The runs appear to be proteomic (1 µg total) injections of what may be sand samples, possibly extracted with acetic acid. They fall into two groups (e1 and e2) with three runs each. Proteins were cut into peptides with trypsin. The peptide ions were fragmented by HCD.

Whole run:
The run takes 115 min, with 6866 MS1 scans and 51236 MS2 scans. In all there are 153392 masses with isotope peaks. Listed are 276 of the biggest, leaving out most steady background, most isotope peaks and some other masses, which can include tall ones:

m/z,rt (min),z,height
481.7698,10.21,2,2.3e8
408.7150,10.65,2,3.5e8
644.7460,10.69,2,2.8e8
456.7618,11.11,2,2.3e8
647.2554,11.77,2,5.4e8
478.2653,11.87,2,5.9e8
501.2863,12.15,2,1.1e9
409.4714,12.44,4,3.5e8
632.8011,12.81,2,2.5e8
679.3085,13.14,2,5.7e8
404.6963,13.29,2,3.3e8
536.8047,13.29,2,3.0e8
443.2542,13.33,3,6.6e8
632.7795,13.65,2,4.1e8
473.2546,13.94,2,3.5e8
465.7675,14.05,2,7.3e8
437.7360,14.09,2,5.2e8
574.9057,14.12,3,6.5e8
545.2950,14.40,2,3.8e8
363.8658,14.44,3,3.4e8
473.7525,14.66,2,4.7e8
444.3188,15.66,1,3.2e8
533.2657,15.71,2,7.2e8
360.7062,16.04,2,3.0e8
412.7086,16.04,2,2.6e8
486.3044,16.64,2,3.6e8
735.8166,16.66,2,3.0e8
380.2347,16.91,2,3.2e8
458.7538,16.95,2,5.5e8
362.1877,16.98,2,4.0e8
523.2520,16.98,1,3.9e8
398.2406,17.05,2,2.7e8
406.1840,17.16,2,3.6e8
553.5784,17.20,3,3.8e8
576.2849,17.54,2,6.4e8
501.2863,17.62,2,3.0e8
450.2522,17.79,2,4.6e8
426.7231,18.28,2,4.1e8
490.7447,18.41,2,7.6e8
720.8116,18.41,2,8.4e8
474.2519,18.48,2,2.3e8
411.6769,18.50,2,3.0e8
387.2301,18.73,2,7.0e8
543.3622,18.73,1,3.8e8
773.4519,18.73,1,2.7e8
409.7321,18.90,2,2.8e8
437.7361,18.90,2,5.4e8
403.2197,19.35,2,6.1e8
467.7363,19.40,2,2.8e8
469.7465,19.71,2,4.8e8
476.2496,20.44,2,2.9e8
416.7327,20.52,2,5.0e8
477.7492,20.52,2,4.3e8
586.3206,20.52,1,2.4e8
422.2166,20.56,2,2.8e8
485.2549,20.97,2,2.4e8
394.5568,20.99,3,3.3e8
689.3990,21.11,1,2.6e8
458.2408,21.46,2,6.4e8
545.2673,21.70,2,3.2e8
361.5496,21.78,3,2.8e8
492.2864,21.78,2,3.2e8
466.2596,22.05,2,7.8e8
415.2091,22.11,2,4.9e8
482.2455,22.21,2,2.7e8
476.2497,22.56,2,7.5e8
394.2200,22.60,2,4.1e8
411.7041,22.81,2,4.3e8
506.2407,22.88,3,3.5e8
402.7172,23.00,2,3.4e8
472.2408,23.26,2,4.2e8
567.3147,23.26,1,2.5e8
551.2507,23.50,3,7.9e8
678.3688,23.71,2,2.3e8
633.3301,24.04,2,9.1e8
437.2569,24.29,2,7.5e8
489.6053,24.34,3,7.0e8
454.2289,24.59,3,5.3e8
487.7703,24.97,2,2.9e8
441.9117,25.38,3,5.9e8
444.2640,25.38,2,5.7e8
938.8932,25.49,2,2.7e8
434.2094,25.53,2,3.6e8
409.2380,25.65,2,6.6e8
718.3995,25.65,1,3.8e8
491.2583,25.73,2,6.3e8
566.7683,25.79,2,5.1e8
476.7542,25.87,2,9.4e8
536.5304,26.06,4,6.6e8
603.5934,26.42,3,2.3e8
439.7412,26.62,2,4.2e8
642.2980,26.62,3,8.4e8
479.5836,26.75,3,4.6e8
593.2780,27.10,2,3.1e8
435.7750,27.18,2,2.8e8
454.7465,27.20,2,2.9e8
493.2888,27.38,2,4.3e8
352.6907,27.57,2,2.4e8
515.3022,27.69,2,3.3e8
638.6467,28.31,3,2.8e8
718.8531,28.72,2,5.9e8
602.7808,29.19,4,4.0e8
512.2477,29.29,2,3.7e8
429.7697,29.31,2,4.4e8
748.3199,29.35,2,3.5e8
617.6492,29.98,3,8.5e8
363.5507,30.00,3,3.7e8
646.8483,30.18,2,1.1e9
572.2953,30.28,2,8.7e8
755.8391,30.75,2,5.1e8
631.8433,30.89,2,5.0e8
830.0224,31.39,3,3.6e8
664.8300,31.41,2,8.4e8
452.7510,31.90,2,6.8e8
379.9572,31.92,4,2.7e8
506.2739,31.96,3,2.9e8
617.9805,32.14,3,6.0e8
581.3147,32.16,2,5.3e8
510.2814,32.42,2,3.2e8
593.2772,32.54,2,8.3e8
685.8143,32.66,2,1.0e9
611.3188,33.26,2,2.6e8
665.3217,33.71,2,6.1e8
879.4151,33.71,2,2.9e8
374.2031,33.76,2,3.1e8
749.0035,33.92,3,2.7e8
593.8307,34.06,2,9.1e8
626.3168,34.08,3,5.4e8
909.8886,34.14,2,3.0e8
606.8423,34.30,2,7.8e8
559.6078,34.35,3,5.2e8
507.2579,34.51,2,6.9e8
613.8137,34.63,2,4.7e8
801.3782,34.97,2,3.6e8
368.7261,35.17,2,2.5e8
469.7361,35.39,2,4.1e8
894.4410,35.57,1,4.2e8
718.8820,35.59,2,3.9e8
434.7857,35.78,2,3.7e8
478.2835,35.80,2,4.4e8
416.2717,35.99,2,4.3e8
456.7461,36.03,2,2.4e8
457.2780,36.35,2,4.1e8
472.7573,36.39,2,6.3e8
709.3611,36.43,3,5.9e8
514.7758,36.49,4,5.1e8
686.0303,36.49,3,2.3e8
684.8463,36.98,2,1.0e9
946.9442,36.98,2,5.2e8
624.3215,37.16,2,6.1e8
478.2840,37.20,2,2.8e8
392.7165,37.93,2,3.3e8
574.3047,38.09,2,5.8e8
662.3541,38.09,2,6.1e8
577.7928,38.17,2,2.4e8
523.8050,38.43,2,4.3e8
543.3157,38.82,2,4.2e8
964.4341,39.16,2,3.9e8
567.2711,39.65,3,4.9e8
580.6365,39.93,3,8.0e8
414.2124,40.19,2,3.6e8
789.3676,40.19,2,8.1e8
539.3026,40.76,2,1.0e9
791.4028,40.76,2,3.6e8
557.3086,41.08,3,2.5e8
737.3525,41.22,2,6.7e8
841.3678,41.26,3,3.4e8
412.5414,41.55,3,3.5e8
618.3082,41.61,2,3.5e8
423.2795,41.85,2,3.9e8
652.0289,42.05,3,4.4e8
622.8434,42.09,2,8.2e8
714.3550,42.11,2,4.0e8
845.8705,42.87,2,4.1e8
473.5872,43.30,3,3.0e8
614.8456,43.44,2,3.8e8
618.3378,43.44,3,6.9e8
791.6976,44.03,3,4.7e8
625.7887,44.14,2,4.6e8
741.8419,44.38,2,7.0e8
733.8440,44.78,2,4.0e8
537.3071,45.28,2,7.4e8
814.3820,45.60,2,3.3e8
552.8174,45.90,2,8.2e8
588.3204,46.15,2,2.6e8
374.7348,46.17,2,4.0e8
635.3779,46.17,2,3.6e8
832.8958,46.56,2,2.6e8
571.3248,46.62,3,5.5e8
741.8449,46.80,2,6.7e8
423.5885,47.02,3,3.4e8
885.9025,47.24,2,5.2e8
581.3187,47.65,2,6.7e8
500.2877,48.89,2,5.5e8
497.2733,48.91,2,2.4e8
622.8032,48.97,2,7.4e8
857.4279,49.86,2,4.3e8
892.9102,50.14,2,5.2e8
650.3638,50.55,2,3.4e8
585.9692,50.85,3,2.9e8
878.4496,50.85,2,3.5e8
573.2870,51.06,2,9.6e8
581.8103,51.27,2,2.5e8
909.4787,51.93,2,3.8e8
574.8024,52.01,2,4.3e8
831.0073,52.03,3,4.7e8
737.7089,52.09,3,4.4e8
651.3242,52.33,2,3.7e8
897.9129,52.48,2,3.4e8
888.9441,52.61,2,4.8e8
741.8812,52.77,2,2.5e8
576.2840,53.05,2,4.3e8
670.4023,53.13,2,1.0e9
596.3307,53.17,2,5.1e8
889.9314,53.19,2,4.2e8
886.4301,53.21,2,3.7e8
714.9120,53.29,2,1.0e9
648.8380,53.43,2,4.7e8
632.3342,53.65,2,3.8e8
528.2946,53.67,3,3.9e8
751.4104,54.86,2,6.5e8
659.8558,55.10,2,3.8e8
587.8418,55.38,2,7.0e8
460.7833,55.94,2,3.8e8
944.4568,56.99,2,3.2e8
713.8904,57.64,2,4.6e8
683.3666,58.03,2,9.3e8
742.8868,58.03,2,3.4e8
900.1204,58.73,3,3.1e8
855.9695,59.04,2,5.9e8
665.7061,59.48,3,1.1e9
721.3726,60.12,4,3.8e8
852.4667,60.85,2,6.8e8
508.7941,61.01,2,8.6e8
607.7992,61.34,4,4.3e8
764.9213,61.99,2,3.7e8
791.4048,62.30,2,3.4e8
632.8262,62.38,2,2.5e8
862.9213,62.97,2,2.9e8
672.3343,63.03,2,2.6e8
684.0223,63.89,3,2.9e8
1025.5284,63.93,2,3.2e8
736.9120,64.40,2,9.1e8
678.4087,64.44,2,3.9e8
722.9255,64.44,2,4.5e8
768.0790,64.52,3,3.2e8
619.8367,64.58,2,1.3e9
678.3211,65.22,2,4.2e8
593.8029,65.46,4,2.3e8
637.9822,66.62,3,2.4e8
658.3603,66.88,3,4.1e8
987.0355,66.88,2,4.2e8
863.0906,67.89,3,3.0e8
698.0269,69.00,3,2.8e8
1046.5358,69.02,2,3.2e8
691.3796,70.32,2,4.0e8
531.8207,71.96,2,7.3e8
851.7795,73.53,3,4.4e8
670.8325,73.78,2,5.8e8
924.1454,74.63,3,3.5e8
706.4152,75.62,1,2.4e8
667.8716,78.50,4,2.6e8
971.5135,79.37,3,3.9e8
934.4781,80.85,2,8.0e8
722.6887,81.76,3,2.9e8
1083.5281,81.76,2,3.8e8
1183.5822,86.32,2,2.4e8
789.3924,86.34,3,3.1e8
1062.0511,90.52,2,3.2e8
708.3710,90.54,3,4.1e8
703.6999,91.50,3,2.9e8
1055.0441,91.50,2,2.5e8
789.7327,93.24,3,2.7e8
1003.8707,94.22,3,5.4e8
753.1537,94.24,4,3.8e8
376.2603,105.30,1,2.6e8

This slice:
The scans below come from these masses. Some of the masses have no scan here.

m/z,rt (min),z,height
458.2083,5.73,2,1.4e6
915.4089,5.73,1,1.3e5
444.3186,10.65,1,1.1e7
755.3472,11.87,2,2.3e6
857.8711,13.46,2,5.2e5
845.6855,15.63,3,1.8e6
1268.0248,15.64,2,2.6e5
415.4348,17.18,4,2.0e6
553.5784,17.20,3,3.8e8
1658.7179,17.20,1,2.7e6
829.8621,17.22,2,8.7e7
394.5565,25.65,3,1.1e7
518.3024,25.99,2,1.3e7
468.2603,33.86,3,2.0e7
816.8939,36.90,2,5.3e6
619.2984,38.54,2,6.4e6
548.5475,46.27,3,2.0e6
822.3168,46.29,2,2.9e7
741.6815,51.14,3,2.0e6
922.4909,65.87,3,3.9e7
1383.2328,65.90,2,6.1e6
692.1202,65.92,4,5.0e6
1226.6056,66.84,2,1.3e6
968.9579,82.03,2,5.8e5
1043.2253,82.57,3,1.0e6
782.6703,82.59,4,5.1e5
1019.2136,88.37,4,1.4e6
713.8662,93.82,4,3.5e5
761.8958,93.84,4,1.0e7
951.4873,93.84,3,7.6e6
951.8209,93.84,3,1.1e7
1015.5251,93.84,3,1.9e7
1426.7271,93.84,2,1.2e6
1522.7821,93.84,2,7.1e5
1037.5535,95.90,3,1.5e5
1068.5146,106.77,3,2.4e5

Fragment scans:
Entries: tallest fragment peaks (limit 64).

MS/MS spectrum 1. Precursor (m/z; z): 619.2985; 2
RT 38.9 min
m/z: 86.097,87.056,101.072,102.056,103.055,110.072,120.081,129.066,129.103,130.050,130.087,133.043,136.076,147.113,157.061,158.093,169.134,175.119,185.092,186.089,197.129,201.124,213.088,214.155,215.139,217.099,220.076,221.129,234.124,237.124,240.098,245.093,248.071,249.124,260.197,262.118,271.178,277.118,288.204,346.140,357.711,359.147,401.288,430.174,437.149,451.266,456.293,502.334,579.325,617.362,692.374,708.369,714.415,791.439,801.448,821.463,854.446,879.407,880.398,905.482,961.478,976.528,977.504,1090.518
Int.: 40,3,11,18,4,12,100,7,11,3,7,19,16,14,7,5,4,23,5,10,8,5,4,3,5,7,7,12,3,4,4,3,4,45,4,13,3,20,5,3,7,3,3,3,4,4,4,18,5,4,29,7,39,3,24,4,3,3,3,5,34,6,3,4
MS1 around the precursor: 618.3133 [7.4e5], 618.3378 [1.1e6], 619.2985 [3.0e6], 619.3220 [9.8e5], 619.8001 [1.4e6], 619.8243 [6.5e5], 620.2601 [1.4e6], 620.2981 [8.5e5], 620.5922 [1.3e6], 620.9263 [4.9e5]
Peak annotations: y1 +R (175.119); y2 +L (288.204); y3 +I (401.288); y4 +T (502.334); y5 +D (617.362); y6 +P (714.415); y6²⁺ (357.711); y7 +S (801.448); y8 +C(+57.02) (961.478); y9 +E (1090.518); b2 +FE (277.118); b3 +C(+57.02) (437.149); y1-NH3 (158.093); y2-NH3 (271.178); a2 (249.124); internal-SP (185.092); internal-TI-H2O (197.129); internal-PD (213.088); internal-TI (215.139); internal-C(+57.02)S-CO (220.076); internal-C(+57.02)S (248.071); imm L/I (86.097); imm E (102.056); imm F (120.081); imm C(cam) (133.043)
Sequences that fit:
#1 FEC(+57.02)SPDTILR (0.99)

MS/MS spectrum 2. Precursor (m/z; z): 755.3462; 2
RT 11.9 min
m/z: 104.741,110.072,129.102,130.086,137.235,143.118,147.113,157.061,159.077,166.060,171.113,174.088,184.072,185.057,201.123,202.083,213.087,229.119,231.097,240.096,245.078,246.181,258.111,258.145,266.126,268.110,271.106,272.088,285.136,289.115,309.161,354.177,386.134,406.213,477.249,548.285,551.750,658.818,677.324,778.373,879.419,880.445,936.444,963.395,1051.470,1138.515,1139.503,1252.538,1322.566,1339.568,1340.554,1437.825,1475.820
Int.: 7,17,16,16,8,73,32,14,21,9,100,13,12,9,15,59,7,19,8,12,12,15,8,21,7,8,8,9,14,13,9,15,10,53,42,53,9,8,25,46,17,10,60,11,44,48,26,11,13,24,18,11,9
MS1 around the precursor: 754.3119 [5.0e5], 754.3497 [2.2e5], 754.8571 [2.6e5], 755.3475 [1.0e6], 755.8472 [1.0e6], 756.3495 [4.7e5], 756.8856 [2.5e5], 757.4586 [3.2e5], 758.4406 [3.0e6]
Peak annotations: y1 +K (147.113); y2 +V (246.181); y3 +C(+57.02) (406.213); y4 +A (477.249); y5 +A (548.285); y6 +E (677.324); y7 +T (778.373); y8 +T (879.419); y9 +G (936.444); y10 +D (1051.470); y11 +S (1138.515); y12 +N (1252.538); y13 +S (1339.568); b2 +VA (171.113); b3 +S (258.145); y1-H2O (129.102); y1-NH3 (130.086); y13-NH3 (1322.566); b4-H2O (354.177); a2 (143.118); internal-AS (159.077); internal-SN-CO (174.088); internal-SN-H2O (184.072); internal-SN (202.083); internal-TE-H2O (213.087); internal-TE (231.097); internal-SNS (289.115)
Sequences that fit:
#1 VASNSDGTTEAAC(+57.02)VK (0.99)

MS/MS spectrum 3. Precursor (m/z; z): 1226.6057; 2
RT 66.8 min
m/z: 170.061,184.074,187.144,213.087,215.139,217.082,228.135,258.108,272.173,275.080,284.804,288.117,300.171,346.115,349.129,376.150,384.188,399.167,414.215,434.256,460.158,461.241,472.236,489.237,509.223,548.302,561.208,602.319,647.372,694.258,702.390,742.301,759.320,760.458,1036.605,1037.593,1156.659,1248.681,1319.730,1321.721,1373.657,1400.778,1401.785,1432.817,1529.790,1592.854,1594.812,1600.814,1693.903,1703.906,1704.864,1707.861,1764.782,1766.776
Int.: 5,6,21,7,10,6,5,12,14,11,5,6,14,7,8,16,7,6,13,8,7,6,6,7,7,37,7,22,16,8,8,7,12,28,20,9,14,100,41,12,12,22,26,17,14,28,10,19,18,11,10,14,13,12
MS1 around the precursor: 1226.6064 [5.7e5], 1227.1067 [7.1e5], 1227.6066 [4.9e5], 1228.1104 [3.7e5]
Peak annotations: y4 (434.256); y5 +N (548.302); y6 +V (647.372); y7 +L (760.458); y9 +YI (1036.605); y11 +PD (1248.681); y12 +A (1319.730); y13 +L (1432.817); y14 +C(+57.02) (1592.854); y15 +T (1693.903); b2 +WL (300.171); b3 +N (414.215); b6 +C(+57.02)GQ (759.320); b6-NH3 (742.301); a2 (272.173); internal-PD (213.087); internal-LN (228.135); internal-NC(+57.02) (275.080); internal-PDY (376.150); internal-NC(+57.02)GQ (460.158); internal-PDYI (489.237); internal-PDYIL (602.319)
Sequences that fit:
#1 WLNC(+57.02)GQTC(+57.02)LAPDYILVNSTVK (0.99)

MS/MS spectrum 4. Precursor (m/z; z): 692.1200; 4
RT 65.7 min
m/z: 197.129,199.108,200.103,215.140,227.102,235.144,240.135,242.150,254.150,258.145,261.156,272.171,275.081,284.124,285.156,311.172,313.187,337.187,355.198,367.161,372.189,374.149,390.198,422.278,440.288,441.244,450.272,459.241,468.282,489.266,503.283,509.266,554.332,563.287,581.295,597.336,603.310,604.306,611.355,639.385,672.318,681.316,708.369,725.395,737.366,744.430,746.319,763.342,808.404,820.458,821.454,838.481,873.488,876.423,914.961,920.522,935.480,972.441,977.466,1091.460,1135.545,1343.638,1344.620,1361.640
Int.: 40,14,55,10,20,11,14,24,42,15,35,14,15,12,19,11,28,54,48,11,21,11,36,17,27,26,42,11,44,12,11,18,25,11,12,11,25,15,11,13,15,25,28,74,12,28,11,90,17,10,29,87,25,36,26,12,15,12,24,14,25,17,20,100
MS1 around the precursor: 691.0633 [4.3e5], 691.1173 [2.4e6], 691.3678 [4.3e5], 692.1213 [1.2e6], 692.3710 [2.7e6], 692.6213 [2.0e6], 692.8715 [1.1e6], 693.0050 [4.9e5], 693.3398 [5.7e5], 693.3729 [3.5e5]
Peak annotations: y2 +NK (261.156); y3 +E (390.198); y4 +V (489.266); y5 +N (603.310); y6 +C(+57.02) (763.342); y7 +I (876.423); y8 +T (977.466); y10 +GT (1135.545); y12 +PE (1361.640); y12²⁺ (681.316); y17²⁺ (914.961); b2 +AQ (200.103); b3 +I (313.187); b4 +Q (441.244); b5 +I (554.332); b6 +G (611.355); b7 +N (725.395); b8 +I (838.481); y3-H2O (372.189); y6-NH3 (746.319); y12-H2O (1343.638); y12-NH3 (1344.620); y12-H2O²⁺ (672.318); b7-NH3 (708.369); b8-H2O (820.458); b8-NH3 (821.454); b9-NH3 (920.522); internal-VP (197.129); internal-PE-CO (199.108); internal-TL (215.140); internal-PE (227.102); internal-VGT-H2O (240.135); internal-QI (242.150); internal-PVG (254.150); internal-VGT (258.145); internal-C(+57.02)N (275.081); internal-PEG (284.124); internal-IGN (285.156); internal-PVGT (355.198); internal-C(+57.02)NV (374.149); internal-PVGTL (468.282)
Sequences that fit:
#1 AQIQIGNIVPVGTLPEGTTIC(+57.02)NVENK (0.99)

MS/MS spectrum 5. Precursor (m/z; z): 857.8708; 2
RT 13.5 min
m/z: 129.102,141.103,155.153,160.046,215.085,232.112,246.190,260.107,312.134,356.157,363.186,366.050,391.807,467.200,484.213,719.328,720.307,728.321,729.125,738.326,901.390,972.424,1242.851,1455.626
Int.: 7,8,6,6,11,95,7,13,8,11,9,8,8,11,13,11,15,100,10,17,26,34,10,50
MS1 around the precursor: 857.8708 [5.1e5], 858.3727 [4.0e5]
Peak annotations: y3 +SEK (363.186); y7 (738.326); y8 +Y (901.390); y9 +A (972.424); y14 (1455.626); y14²⁺ (728.321); b2 +C(+57.02)V (260.107); y1-H2O (129.102); y7-H2O (720.307); a2 (232.112); internal-PGSN (356.157); internal-PGSNQ (484.213)
Sequences that fit:
#1 C(+57.02)VPGSNQAYSSSNSEK (0.90)

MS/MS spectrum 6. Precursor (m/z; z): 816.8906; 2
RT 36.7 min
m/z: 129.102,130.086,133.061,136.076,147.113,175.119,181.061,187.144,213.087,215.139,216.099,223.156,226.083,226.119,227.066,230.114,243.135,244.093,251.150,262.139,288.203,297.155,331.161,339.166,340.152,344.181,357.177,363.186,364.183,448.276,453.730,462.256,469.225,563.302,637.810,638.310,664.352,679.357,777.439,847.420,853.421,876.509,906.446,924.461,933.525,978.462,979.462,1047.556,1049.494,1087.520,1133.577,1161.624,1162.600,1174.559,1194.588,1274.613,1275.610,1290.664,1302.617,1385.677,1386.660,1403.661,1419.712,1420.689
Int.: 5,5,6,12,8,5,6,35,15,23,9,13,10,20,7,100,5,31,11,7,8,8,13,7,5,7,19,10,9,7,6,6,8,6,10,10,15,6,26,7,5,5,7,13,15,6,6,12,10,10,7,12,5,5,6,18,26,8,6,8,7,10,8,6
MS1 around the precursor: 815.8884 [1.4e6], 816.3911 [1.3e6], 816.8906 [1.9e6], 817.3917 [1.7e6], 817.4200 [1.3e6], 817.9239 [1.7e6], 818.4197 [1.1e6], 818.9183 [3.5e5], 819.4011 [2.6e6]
Peak annotations: y1 +N (133.061); y2 +P (230.114); y3 +T (331.161); b2 +HI (251.150); b4 +MS (469.225); b6 +PI (679.357); b8 +SS (853.421); b9 +A (924.461); b10 +Y (1087.520); b11 +S (1174.559); b12 +Q (1302.617); b13 +T (1403.661); y2-NH3 (213.087); y10-H2O (1049.494); b3-H2O (364.183); b9-H2O (906.446); b9-H2O²⁺ (453.730); a2 (223.156); a12 (1274.613); imm Y (136.076); a12 M+1 (1275.610)
Sequences that fit:
#1 HIMSPISSAYSQTPN (0.99)

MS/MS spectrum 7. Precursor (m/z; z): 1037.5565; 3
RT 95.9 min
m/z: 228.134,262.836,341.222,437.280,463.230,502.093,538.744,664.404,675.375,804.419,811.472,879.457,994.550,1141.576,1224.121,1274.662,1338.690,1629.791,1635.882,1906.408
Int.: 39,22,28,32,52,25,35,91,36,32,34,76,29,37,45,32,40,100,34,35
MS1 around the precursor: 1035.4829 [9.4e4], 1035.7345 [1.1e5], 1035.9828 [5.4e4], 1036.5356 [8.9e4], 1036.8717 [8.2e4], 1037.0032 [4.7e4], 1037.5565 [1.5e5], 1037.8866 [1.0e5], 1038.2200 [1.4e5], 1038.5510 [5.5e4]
Peak annotations: y5 (463.230); y7 +IV (675.375); y8 +E (804.419); y12 (1274.662); y15 +PEE (1629.791); y16²⁺ +K (879.457); y23²⁺ (1224.121); b4 (437.280); b6 +NL (664.404); b7 +F (811.472); y22-H2O²⁺ (1141.576); internal-IN (228.134)
Sequences that fit:
#1 (-17.03)-QVLINLFADGVSIKPEEIDEIEIVGGSSR (0.90)

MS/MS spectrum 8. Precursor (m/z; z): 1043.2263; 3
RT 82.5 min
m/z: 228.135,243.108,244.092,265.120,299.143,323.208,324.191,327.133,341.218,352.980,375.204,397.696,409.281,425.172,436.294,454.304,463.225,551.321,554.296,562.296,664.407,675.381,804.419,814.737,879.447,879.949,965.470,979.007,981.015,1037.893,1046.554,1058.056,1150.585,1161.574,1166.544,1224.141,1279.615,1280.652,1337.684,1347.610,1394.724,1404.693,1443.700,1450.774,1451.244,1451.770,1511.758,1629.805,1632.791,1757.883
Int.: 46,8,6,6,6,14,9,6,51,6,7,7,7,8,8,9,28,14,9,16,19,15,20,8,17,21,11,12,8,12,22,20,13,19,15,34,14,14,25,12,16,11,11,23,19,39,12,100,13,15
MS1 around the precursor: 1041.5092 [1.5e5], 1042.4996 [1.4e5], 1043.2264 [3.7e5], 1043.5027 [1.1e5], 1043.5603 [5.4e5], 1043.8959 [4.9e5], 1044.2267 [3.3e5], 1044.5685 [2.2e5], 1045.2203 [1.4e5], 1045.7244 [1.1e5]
Compared with scan 7, this peptide measures about 17.01 Da heavier. Recurring here: that scan's y5, y7, y8, y15, y16²⁺ and y23²⁺.
Peak annotations: y5 (463.225); y6 +V (562.296); y7 +I (675.381); y8 +E (804.419); y10 +EI (1046.554); y11 +D (1161.574); y15 (1629.805); y16 +K (1757.883); y16²⁺ (879.447); y22²⁺ (1150.585); y23²⁺ +F (1224.141); y24²⁺ +L (1280.652); y25²⁺ +N (1337.684); y27²⁺ +LI (1450.774); b2 +QV (228.135); b3 +L (341.218); b4 +I (454.304); b3-H2O (323.208); b3-NH3 (324.191); b4-H2O (436.294); b5-NH3 (551.321); b6-NH3 (664.407); internal-ADG (244.092); internal-NLF (375.204); y16²⁺ M+1 (879.949)
Sequences that fit:
#1 QVLINLFADGVSIKPEEIDEIEIVGGSSR (0.99)

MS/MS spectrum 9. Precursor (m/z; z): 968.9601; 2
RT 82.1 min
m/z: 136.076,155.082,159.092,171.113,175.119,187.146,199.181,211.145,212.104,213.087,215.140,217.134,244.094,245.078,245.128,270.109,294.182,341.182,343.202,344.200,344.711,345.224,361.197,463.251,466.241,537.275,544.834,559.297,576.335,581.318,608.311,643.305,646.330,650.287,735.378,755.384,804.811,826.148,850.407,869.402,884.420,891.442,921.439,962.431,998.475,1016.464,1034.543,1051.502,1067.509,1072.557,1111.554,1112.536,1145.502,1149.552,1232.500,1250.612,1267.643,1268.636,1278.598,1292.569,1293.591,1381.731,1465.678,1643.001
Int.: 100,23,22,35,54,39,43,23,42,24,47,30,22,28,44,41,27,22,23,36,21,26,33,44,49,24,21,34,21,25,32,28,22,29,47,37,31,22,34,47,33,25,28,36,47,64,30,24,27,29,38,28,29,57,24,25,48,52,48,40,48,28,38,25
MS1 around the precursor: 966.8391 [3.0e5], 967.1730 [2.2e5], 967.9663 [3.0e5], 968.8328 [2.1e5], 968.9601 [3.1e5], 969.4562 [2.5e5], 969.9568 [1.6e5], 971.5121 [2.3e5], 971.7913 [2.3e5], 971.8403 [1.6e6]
Peak annotations: y2 +FK (294.182); y5 +FSD (643.305); y7 +PE (869.402); y8 +F (1016.464); y9 +E (1145.502); y10 +F (1292.569); b8 (921.439); y8-H2O (998.475); imm Y (136.076)
Sequences that fit:
#1 IYGPDVFEFPEFSDFK (0.90)

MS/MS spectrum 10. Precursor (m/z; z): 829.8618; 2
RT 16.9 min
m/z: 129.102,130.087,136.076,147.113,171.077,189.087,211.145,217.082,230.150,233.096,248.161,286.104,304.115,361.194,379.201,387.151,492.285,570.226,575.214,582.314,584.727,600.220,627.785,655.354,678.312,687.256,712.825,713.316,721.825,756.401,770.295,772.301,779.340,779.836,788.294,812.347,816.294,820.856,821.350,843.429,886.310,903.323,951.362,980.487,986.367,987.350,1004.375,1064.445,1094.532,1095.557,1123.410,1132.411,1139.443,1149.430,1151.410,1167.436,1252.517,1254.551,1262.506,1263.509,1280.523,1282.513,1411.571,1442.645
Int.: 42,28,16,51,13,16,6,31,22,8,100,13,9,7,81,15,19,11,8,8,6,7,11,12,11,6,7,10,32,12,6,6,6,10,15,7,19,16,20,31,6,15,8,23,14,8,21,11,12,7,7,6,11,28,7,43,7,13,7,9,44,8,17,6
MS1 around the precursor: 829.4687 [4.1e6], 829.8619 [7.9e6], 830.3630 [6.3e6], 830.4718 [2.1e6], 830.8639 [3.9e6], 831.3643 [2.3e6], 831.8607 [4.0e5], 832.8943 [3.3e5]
Peak annotations: y1 +K (147.113); y2 +T (248.161); y3 +M (379.201); y4 +I (492.285); y5 +Y (655.354); y6 +T (756.401); y7 +S (843.429); y8 +H (980.487); y9 +N (1094.532); y10 +C(+57.02) (1254.551); y10²⁺ (627.785); y11²⁺ +T (678.312); y12 +S (1442.645); y12²⁺ (721.825); y13²⁺ +D (779.340); b2 +TD (217.082); b3 +S (304.115); b7 (816.294); b8 +S (903.323); b9 +T (1004.375); b10 +Y (1167.436); b11 +I (1280.523); b12 +M (1411.571); y1-H2O (129.102); y1-NH3 (130.087); y2-H2O (230.150); y3-H2O (361.194); y12-H2O²⁺ (712.825); y12-NH3²⁺ (713.316); b3-H2O (286.104); b4-H2O (387.151); b9-H2O (986.367); b9-NH3 (987.350); b10-H2O (1149.430); b10-H2O²⁺ (575.214); b11-H2O (1262.506); a2 (189.087); a7 (788.294); a10 (1139.443); parent-H2O²⁺ (820.856); parent-NH3²⁺ (821.350); internal-MT (233.096); imm Y (136.076); y13²⁺ M+1 (779.836); b11-H2O M+1 (1263.509)
Sequences that fit:
#1 TDSTC(+57.02)NHSTYIMTK (0.99)

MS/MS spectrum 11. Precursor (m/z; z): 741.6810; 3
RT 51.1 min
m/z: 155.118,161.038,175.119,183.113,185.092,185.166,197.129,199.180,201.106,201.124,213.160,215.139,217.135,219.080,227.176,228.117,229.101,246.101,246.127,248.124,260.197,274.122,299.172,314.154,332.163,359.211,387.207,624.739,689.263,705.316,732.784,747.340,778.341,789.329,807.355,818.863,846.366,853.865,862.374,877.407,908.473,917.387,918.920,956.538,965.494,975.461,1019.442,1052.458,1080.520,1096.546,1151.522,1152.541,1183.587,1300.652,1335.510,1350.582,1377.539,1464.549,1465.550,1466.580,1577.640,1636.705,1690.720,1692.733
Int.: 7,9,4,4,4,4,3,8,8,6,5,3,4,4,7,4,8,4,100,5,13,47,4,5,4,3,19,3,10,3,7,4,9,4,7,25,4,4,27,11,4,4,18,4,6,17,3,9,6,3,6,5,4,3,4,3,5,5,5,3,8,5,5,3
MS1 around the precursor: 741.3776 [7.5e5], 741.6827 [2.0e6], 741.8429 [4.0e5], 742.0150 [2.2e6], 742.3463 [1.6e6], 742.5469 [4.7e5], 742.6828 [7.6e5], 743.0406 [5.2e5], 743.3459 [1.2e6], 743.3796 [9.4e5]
Peak annotations: y2 +IK (260.197); y6 (807.355); y8 +PD (1019.442); y13 (1636.705); y13²⁺ (818.863); y14²⁺ +S (862.374); y15²⁺ +L (918.920); y16²⁺ +I (975.461); b2 +C(+57.02)I (274.122); b3 +I (387.207); y14-NH3²⁺ (853.865); a2 (246.127); a3 (359.211); internal-LS-H2O (183.113); internal-SP (185.092); internal-II-CO (199.180); internal-LS (201.124); internal-II (227.176); internal-SPF (332.163)
Sequences that fit:
#1 C(+57.02)IILSPFC(+57.02)GRPDC(+57.02)EEEIK (0.90)

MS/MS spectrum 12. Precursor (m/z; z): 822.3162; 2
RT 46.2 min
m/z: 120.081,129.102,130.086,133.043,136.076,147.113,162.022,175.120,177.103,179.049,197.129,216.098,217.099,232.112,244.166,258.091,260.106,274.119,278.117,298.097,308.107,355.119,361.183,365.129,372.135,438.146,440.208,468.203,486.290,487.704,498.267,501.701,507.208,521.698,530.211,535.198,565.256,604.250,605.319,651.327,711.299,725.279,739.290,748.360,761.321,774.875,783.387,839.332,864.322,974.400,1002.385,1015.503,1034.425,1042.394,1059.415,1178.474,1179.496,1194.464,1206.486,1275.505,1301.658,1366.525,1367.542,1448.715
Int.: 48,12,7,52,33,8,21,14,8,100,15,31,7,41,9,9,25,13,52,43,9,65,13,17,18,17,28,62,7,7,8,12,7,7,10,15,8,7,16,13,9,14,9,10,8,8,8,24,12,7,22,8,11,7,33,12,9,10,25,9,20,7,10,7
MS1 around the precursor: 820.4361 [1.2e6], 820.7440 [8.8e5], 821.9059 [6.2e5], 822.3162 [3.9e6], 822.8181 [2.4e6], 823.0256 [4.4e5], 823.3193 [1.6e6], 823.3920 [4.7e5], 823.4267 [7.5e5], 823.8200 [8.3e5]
Peak annotations: y1 +C(+57.02) (179.049); y2 +V (278.117); y3 +C(+57.02) (438.146); b2 +C(+57.02)H (298.097); b3 +G (355.119); b4 +L (468.203); b5 +P (565.256); b6 +C(+57.02) (725.279); b7 +N (839.332); b8 +Y (1002.385); b8²⁺ (501.701); b9 +G (1059.415); b9²⁺ (530.211); b10 +F (1206.486); b11 +C(+57.02) (1366.525); y2-H2O (260.106); b9-NH3 (1042.394); b9-NH3²⁺ (521.698); a1 (133.043); a4 (440.208); a8 (974.400); internal-PC(+57.02) (258.091); internal-FC(+57.02) (308.107); internal-GFC(+57.02) (365.129); internal-PC(+57.02)N (372.135); internal-PC(+57.02)NY (535.198); internal-PC(+57.02)NYGF (739.290); imm F (120.081); imm Y (136.076)
Sequences that fit:
#1 C(+57.02)HGLPC(+57.02)NYGFC(+57.02)VC(+57.02) (0.99)

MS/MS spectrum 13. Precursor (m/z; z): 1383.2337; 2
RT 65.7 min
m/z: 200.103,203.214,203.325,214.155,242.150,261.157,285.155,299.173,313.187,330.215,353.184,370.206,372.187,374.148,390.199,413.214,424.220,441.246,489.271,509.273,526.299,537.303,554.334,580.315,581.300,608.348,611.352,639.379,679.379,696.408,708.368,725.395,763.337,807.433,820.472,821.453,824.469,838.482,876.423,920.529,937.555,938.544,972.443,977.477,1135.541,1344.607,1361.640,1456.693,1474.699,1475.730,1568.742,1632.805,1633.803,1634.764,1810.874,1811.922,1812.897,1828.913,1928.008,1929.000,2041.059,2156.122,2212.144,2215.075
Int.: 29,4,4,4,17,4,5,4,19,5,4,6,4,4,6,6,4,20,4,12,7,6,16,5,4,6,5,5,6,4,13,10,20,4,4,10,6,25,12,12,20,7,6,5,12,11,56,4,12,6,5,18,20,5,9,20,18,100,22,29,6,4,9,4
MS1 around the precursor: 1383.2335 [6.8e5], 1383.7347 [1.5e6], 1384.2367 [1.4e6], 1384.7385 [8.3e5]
Same neutral mass as scan 4, at another charge and at about the same time. Recurring here: scan 4's y2, y3, y4, y6, y7, y8, y10 and y12.
Peak annotations: y2 +NK (261.157); y3 +E (390.199); y4 +V (489.271); y6 +C(+57.02)N (763.337); y7 +I (876.423); y8 +T (977.477); y10 +GT (1135.541); y12 +PE (1361.640); y13 +L (1474.699); y15 +GT (1632.805); y17 +PV (1828.913); y18 +V (1928.008); y19 +I (2041.059); y21 +GN (2212.144); b2 +AQ (200.103); b3 +I (313.187); b4 +Q (441.246); b5 +I (554.334); b6 +G (611.352); b7 +N (725.395); b8 +I (838.482); b9 +V (937.555); y3-H2O (372.187); y12-NH3 (1344.607); y13-H2O (1456.693); y17-H2O (1810.874); b4-NH3 (424.220); b5-NH3 (537.303); b7-NH3 (708.368); b8-H2O (820.472); b8-NH3 (821.453); b9-NH3 (920.529); internal-QI-CO (214.155); internal-QI (242.150); internal-IGN (285.155); internal-QIG (299.173); internal-QIQ (370.206); internal-C(+57.02)NV (374.148); internal-QIGN (413.214); y15 M+1 (1633.803); y18 M+1 (1929.000)
Sequences that fit:
#1 AQIQIGNIVPVGTLPEGTTIC(+57.02)NVENK (0.99)

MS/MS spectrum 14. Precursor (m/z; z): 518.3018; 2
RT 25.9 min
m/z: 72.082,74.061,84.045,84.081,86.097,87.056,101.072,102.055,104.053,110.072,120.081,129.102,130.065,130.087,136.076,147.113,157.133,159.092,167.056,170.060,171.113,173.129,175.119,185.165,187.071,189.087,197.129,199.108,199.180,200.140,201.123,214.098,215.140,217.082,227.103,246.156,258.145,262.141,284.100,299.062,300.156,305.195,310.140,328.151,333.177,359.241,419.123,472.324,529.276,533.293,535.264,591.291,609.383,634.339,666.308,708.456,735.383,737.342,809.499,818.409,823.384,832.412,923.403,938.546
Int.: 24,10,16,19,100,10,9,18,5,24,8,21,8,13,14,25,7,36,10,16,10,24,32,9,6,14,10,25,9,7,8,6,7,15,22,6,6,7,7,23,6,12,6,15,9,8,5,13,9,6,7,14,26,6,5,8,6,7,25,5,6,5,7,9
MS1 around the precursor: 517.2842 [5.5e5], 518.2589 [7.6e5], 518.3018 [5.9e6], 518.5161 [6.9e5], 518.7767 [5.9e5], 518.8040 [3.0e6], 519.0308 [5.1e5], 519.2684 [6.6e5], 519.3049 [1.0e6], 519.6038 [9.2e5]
Peak annotations: y1 +R (175.119); y2 +A (246.156); y3 +I (359.241); y4 +L (472.324); y5 +H (609.383); y5²⁺ (305.195); y6 +V (708.456); y7 +T (809.499); y8 +E (938.546); b2 +PE (227.103); b3 +T (328.151); b3-H2O (310.140); a2 (199.108); a3 (300.156); internal-TV-CO (173.129); internal-TV (201.123); imm V (72.082); imm T (74.061); imm E-H2O (84.045); imm L/I (86.097); imm E (102.055); imm H (110.072)
Sequences that fit:
#1 PETVHLIAR (0.99)

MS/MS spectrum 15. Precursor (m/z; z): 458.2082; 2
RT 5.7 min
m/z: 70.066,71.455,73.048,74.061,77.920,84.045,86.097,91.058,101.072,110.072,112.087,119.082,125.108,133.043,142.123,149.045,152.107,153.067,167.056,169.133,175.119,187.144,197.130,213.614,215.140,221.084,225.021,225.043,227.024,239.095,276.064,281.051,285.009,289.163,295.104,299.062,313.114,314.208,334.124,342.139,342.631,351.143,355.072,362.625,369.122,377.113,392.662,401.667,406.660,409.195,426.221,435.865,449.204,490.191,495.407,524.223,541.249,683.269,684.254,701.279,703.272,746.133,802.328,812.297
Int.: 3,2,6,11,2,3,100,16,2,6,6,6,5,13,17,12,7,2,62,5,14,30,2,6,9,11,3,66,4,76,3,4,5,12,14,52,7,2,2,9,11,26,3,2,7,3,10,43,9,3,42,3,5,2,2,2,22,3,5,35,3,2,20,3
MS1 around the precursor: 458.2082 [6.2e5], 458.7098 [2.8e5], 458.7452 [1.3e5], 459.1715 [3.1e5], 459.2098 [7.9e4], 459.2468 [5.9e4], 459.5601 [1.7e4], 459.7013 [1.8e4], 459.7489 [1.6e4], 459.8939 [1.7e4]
Peak annotations: y1 +R (175.119); y2 +N (289.163); y3 +H (426.221); y4 +D (541.249); y5 +C(+57.02) (701.279); y5²⁺ (351.143); y6 +T (802.328); y6²⁺ (401.667); b2 +LT (215.140); y3-NH3 (409.195); y4-NH3 (524.223); y5-H2O (683.269); y5-NH3 (684.254); y5-H2O²⁺ (342.139); y5-NH3²⁺ (342.631); y6-H2O²⁺ (392.662); b2-H2O (197.130); a2 (187.144); parent-H2O²⁺ (449.204); internal-C(+57.02)D (276.064); internal-TC(+57.02)D (377.113); imm T (74.061); imm L/I (86.097); imm H (110.072); imm R-NH3 (112.087); imm C(cam) (133.043)
Sequences that fit:
#1 LTC(+57.02)DHNR (0.99)

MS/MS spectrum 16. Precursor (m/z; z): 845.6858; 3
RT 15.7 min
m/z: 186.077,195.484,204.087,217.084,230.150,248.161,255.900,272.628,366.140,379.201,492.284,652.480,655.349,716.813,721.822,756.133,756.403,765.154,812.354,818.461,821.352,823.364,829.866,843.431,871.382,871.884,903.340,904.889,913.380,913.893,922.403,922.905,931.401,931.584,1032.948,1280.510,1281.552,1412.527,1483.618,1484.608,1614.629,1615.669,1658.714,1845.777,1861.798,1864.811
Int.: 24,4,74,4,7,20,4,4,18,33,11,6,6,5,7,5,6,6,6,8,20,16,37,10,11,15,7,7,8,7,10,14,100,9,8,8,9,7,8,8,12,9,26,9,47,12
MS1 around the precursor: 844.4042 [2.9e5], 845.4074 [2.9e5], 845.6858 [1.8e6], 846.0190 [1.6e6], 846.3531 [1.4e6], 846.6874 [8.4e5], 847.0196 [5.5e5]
Peak annotations: y2 +TK (248.161); y3 +M (379.201); y4 +I (492.284); y5 +Y (655.349); y6 +T (756.403); y7 +S (843.431); y12²⁺ (721.822); b2 +TD (217.084); b8 (903.340); b11 +TYI (1280.510); y2-H2O (230.150); HexNAc-H2O (186.077); HexNAc (204.087); HexHexNAc (366.140); Y0²⁺ (829.866); Y1²⁺ (931.401); Y2²⁺ (1032.948); Y0 (1658.714); Y1 (1861.798)
Sequences that fit:
#1 TDSTC(+57.02)NHSTYIMTK carrying about 876 Da of N-glycan of unsettled composition (0.90)

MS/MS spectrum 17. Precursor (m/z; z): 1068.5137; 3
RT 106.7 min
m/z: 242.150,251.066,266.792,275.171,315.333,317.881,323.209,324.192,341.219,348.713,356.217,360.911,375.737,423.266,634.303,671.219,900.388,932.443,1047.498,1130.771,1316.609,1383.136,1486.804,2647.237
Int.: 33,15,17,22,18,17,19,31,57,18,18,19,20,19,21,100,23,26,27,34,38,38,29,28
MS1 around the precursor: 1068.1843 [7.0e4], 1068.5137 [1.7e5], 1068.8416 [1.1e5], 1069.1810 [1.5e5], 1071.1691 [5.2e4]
Peak annotations: no ion series assigned
Sequences that fit: unassigned

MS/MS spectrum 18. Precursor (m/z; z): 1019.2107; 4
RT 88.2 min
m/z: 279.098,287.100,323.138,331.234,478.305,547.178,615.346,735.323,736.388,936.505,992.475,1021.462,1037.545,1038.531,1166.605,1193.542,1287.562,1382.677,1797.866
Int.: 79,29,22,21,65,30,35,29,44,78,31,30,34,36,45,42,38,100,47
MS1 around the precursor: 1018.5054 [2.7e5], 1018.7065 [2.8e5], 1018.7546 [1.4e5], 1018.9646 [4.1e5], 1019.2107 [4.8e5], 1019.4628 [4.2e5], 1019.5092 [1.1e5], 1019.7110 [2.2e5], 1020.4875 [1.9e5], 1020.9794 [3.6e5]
Peak annotations: y3 +LAK (331.234); y4 +F (478.305); y6 +EE (736.388); y8 +SL (936.505); y9 +T (1037.545); y10 +E (1166.605); y12 +TD (1382.677); b2 +YD (279.098); b5-H2O (547.178); internal-DGN (287.100)
Sequences that fit:
#1 YDGNDIENPAFMEHEVNHYIDSVTDETSLEEFLAK selected as M+2 (0.50)

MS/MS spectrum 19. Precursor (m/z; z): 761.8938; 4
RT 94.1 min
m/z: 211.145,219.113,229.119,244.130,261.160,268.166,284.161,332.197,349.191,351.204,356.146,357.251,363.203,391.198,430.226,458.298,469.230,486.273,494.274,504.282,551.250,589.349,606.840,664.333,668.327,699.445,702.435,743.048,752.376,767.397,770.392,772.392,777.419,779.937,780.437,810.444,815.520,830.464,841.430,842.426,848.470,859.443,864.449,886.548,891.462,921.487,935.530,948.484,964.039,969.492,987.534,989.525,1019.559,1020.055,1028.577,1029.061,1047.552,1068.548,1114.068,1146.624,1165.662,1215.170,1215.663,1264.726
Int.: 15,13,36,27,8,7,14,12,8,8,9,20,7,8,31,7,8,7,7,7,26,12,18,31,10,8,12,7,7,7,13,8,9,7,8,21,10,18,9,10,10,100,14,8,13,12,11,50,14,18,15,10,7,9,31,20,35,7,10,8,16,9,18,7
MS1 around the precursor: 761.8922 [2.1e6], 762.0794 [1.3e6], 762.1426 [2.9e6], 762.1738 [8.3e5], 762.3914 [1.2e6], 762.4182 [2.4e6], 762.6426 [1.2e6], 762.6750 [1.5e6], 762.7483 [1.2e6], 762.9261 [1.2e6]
Peak annotations: y3 +AMK (349.191); y5 +SD (551.250); y6 +I (664.333); y7 +L (777.419); y8 +N (891.462); y9 +G (948.484); y10 +V (1047.552); y11 +V (1146.624); b7 (770.392); b8 +A (841.430); b9 +Q (969.492); b10 +V (1068.548); b3-H2O (284.161); b7-H2O (752.376); internal-PEE (356.146); internal-PEEI (469.230); internal-PEEIAQ (668.327); b8 M+1 (842.426)
Sequences that fit:
#1 VTTPEEIAQVATISANGDTVVGNLISDAMK (0.90)
Likely interfering peptide: TAAFLLPIIQHILAGGPDMVKPPAFTNGR (4+), giving b3 (244.130); b4 (391.198); b5 (504.282); y8 (859.443); y9 (987.534)

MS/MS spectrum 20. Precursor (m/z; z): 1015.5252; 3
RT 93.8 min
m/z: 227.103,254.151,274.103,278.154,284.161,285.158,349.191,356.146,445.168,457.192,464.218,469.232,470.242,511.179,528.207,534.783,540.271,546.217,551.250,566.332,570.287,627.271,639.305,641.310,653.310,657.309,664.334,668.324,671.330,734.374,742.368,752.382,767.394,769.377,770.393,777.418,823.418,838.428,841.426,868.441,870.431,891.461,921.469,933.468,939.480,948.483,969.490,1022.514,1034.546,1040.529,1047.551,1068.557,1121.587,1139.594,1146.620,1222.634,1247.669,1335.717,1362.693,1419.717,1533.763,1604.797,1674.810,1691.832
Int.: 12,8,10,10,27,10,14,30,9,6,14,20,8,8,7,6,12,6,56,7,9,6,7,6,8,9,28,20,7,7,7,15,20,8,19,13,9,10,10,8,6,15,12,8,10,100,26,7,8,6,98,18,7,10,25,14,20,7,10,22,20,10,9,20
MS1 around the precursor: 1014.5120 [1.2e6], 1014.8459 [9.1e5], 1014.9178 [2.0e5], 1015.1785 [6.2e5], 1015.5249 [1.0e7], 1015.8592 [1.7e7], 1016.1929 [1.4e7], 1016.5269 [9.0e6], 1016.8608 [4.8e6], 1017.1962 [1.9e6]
Same neutral mass as scan 19, in a different charge state and at about the same time. The peaks in common include that scan's y3, y5, y6, y7, y8, y9, y10 and y11.
Peak annotations: y2 +MK (278.154); y3 +A (349.191); y4 +D (464.218); y5 +S (551.250); y6 +I (664.334); y7 +L (777.418); y8 +N (891.461); y9 +G (948.483); y10 +V (1047.551); y11 +V (1146.620); y12 +T (1247.669); y13 +D (1362.693); y14 +G (1419.717); y15 +N (1533.763); y16 +A (1604.797); y17 +S (1691.832); b6 (657.309); b7 +I (770.393); b8 +A (841.426); b9 +Q (969.490); b10 +V (1068.557); b11 +A (1139.594); y17-NH3 (1674.810); b3-H2O (284.161); b6-H2O (639.305); b7-H2O (752.382); b8-H2O (823.418); b11-H2O (1121.587); b12-H2O (1222.634); b13-H2O (1335.717); internal-PE (227.103); internal-GDT (274.103); internal-GNL (285.158); internal-PEE (356.146); internal-TPEE (457.192); internal-PEEI (469.232); internal-PEEIA (540.271); internal-PEEIAQ (668.324)
Sequences that fit:
#1 VTTPEEIAQVATISANGDTVVGNLISDAMK (0.99)

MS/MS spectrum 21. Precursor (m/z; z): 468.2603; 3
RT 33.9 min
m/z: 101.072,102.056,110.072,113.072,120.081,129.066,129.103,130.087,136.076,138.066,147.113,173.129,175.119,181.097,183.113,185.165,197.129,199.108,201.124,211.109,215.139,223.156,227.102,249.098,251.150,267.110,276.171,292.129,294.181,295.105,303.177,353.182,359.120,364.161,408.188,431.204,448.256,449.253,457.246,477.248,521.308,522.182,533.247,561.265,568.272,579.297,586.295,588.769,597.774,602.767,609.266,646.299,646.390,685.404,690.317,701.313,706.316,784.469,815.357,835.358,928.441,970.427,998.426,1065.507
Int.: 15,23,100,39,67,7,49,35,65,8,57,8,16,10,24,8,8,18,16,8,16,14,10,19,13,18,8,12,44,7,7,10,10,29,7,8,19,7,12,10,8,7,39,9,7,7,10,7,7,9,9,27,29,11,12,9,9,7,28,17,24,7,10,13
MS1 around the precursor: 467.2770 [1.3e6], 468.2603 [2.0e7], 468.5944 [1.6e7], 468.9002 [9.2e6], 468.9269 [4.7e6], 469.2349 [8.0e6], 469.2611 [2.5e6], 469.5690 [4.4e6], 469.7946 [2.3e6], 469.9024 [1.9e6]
Peak annotations: no ion series assigned
Sequences that fit: no confident match
Seems to contain ions of: IPEHINDEYFK (3+), giving y1 (147.113); y2 (294.181); y3 (457.246); b4 (477.248); y5 (701.313); y6 (815.357); y7 (928.441); y8 (1065.507)

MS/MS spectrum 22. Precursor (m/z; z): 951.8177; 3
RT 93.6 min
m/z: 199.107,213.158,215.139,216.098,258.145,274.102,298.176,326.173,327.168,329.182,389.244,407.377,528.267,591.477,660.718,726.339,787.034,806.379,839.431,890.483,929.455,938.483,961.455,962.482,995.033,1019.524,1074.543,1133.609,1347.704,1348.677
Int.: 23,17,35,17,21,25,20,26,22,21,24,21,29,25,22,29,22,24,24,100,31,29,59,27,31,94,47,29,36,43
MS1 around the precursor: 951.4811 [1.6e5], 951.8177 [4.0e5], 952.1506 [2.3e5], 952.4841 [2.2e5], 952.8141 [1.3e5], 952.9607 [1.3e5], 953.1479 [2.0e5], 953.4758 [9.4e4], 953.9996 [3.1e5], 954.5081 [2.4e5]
Peak annotations: y3 +LEK (389.244); y8 (890.483); y9 +E (1019.524); y12 +N(+0.98)TL (1348.677); y15²⁺ +SEL (839.431); y17²⁺ +PT (938.483); y18²⁺ +L (995.033); y2-H2O (258.145); y17-H2O²⁺ (929.455); internal-PT (199.107); internal-TI (215.139); internal-PTSEL (528.267)
Sequences that fit:
#1 VDTGDYTILPTSELN(+0.98)TLEGTLTELEK (0.45)
#2 VDTGDYTILPTSELNTLEGTLTELEK selected as M+1 (0.30)
A deamidated peptide is hard to tell from a heavier isotope of the unmodified one.

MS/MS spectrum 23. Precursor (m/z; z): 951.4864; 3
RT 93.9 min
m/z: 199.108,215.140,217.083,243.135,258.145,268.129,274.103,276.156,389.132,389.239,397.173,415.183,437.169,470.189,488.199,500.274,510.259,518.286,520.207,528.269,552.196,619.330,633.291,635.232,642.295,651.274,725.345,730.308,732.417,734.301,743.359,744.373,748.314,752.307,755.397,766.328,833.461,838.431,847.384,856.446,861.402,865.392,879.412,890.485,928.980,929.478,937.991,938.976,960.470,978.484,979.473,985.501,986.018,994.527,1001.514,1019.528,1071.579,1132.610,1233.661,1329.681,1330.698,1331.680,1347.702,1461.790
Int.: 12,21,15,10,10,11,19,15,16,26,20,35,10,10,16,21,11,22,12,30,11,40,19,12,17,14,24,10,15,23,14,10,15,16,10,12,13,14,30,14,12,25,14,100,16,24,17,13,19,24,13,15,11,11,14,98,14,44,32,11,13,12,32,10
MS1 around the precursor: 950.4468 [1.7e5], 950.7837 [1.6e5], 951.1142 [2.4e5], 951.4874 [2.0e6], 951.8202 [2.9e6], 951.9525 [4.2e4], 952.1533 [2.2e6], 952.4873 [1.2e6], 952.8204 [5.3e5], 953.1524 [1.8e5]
Peak annotations: y2 +EK (276.156); y3 +L (389.239); y4 +E (518.286); y5 +T (619.330); y6 +L (732.417); y7 +T (833.461); y8 +G (890.485); y9 +E (1019.528); y10 +L (1132.610); y11 +T (1233.661); y12 +N (1347.702); y17²⁺ (937.991); y18²⁺ +L (994.527); b5 (488.199); b7 +YT (752.307); b8 +I (865.392); b9 +L (978.484); y2-H2O (258.145); y4-H2O (500.274); y9-H2O (1001.514); y12-H2O (1329.681); y17-H2O²⁺ (928.980); y17-NH3²⁺ (929.478); y18-NH3²⁺ (986.018); b5-H2O (470.189); b7-H2O (734.301); b8-H2O (847.384); b9-H2O (960.470); internal-PT (199.108); internal-TI (215.140); internal-DT (217.083); internal-EL (243.135); internal-DTG (274.103); internal-DTGD (389.132); internal-PTSE (415.183); internal-TGDY (437.169); internal-PTSEL (528.269)
Sequences that fit:
#1 VDTGDYTILPTSELNTLEGTLTELEK (0.99)

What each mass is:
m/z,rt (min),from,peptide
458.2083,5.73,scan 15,LTC(+57.02)DHNR
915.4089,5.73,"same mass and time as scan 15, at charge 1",LTC(+57.02)DHNR
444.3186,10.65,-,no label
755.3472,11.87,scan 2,VASNSDGTTEAAC(+57.02)VK
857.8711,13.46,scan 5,C(+57.02)VPGSNQAYSSSNSEK
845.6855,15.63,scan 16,"TDSTC(+57.02)NHSTYIMTK with an N-glycan of about 876 Da, composition not settled"
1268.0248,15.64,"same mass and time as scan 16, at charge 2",TDSTC(+57.02)NHSTYIMTK plus an N-glycan near 876 Da; its composition is open
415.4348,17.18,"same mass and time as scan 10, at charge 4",TDSTC(+57.02)NHSTYIMTK
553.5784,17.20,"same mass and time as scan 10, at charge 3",TDSTC(+57.02)NHSTYIMTK
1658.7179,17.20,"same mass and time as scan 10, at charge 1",TDSTC(+57.02)NHSTYIMTK
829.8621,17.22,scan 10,TDSTC(+57.02)NHSTYIMTK
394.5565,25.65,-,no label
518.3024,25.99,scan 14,PETVHLIAR
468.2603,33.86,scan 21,no label
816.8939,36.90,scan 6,HIMSPISSAYSQTPN
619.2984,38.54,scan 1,FEC(+57.02)SPDTILR
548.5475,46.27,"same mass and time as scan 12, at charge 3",C(+57.02)HGLPC(+57.02)NYGFC(+57.02)VC(+57.02)
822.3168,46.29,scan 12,C(+57.02)HGLPC(+57.02)NYGFC(+57.02)VC(+57.02)
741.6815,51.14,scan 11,C(+57.02)IILSPFC(+57.02)GRPDC(+57.02)EEEIK
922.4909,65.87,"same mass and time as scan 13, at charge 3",AQIQIGNIVPVGTLPEGTTIC(+57.02)NVENK
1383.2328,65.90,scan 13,AQIQIGNIVPVGTLPEGTTIC(+57.02)NVENK
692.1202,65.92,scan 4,AQIQIGNIVPVGTLPEGTTIC(+57.02)NVENK
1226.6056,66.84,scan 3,WLNC(+57.02)GQTC(+57.02)LAPDYILVNSTVK
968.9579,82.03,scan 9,IYGPDVFEFPEFSDFK
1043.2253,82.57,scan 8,QVLINLFADGVSIKPEEIDEIEIVGGSSR
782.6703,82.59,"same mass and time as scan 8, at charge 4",QVLINLFADGVSIKPEEIDEIEIVGGSSR
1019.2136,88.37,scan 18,YDGNDIENPAFMEHEVNHYIDSVTDETSLEEFLAK selected as M+2 (only a guess)
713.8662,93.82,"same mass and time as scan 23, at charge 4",VDTGDYTILPTSELNTLEGTLTELEK
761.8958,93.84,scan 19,VTTPEEIAQVATISANGDTVVGNLISDAMK
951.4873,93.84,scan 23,VDTGDYTILPTSELNTLEGTLTELEK
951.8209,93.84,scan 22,VDTGDYTILPTSELN(+0.98)TLEGTLTELEK (only a guess)
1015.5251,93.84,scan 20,VTTPEEIAQVATISANGDTVVGNLISDAMK
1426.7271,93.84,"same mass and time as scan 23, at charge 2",VDTGDYTILPTSELNTLEGTLTELEK
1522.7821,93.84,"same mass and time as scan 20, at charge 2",VTTPEEIAQVATISANGDTVVGNLISDAMK
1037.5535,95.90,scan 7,(-17.03)-QVLINLFADGVSIKPEEIDEIEIVGGSSR
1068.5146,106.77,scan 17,no label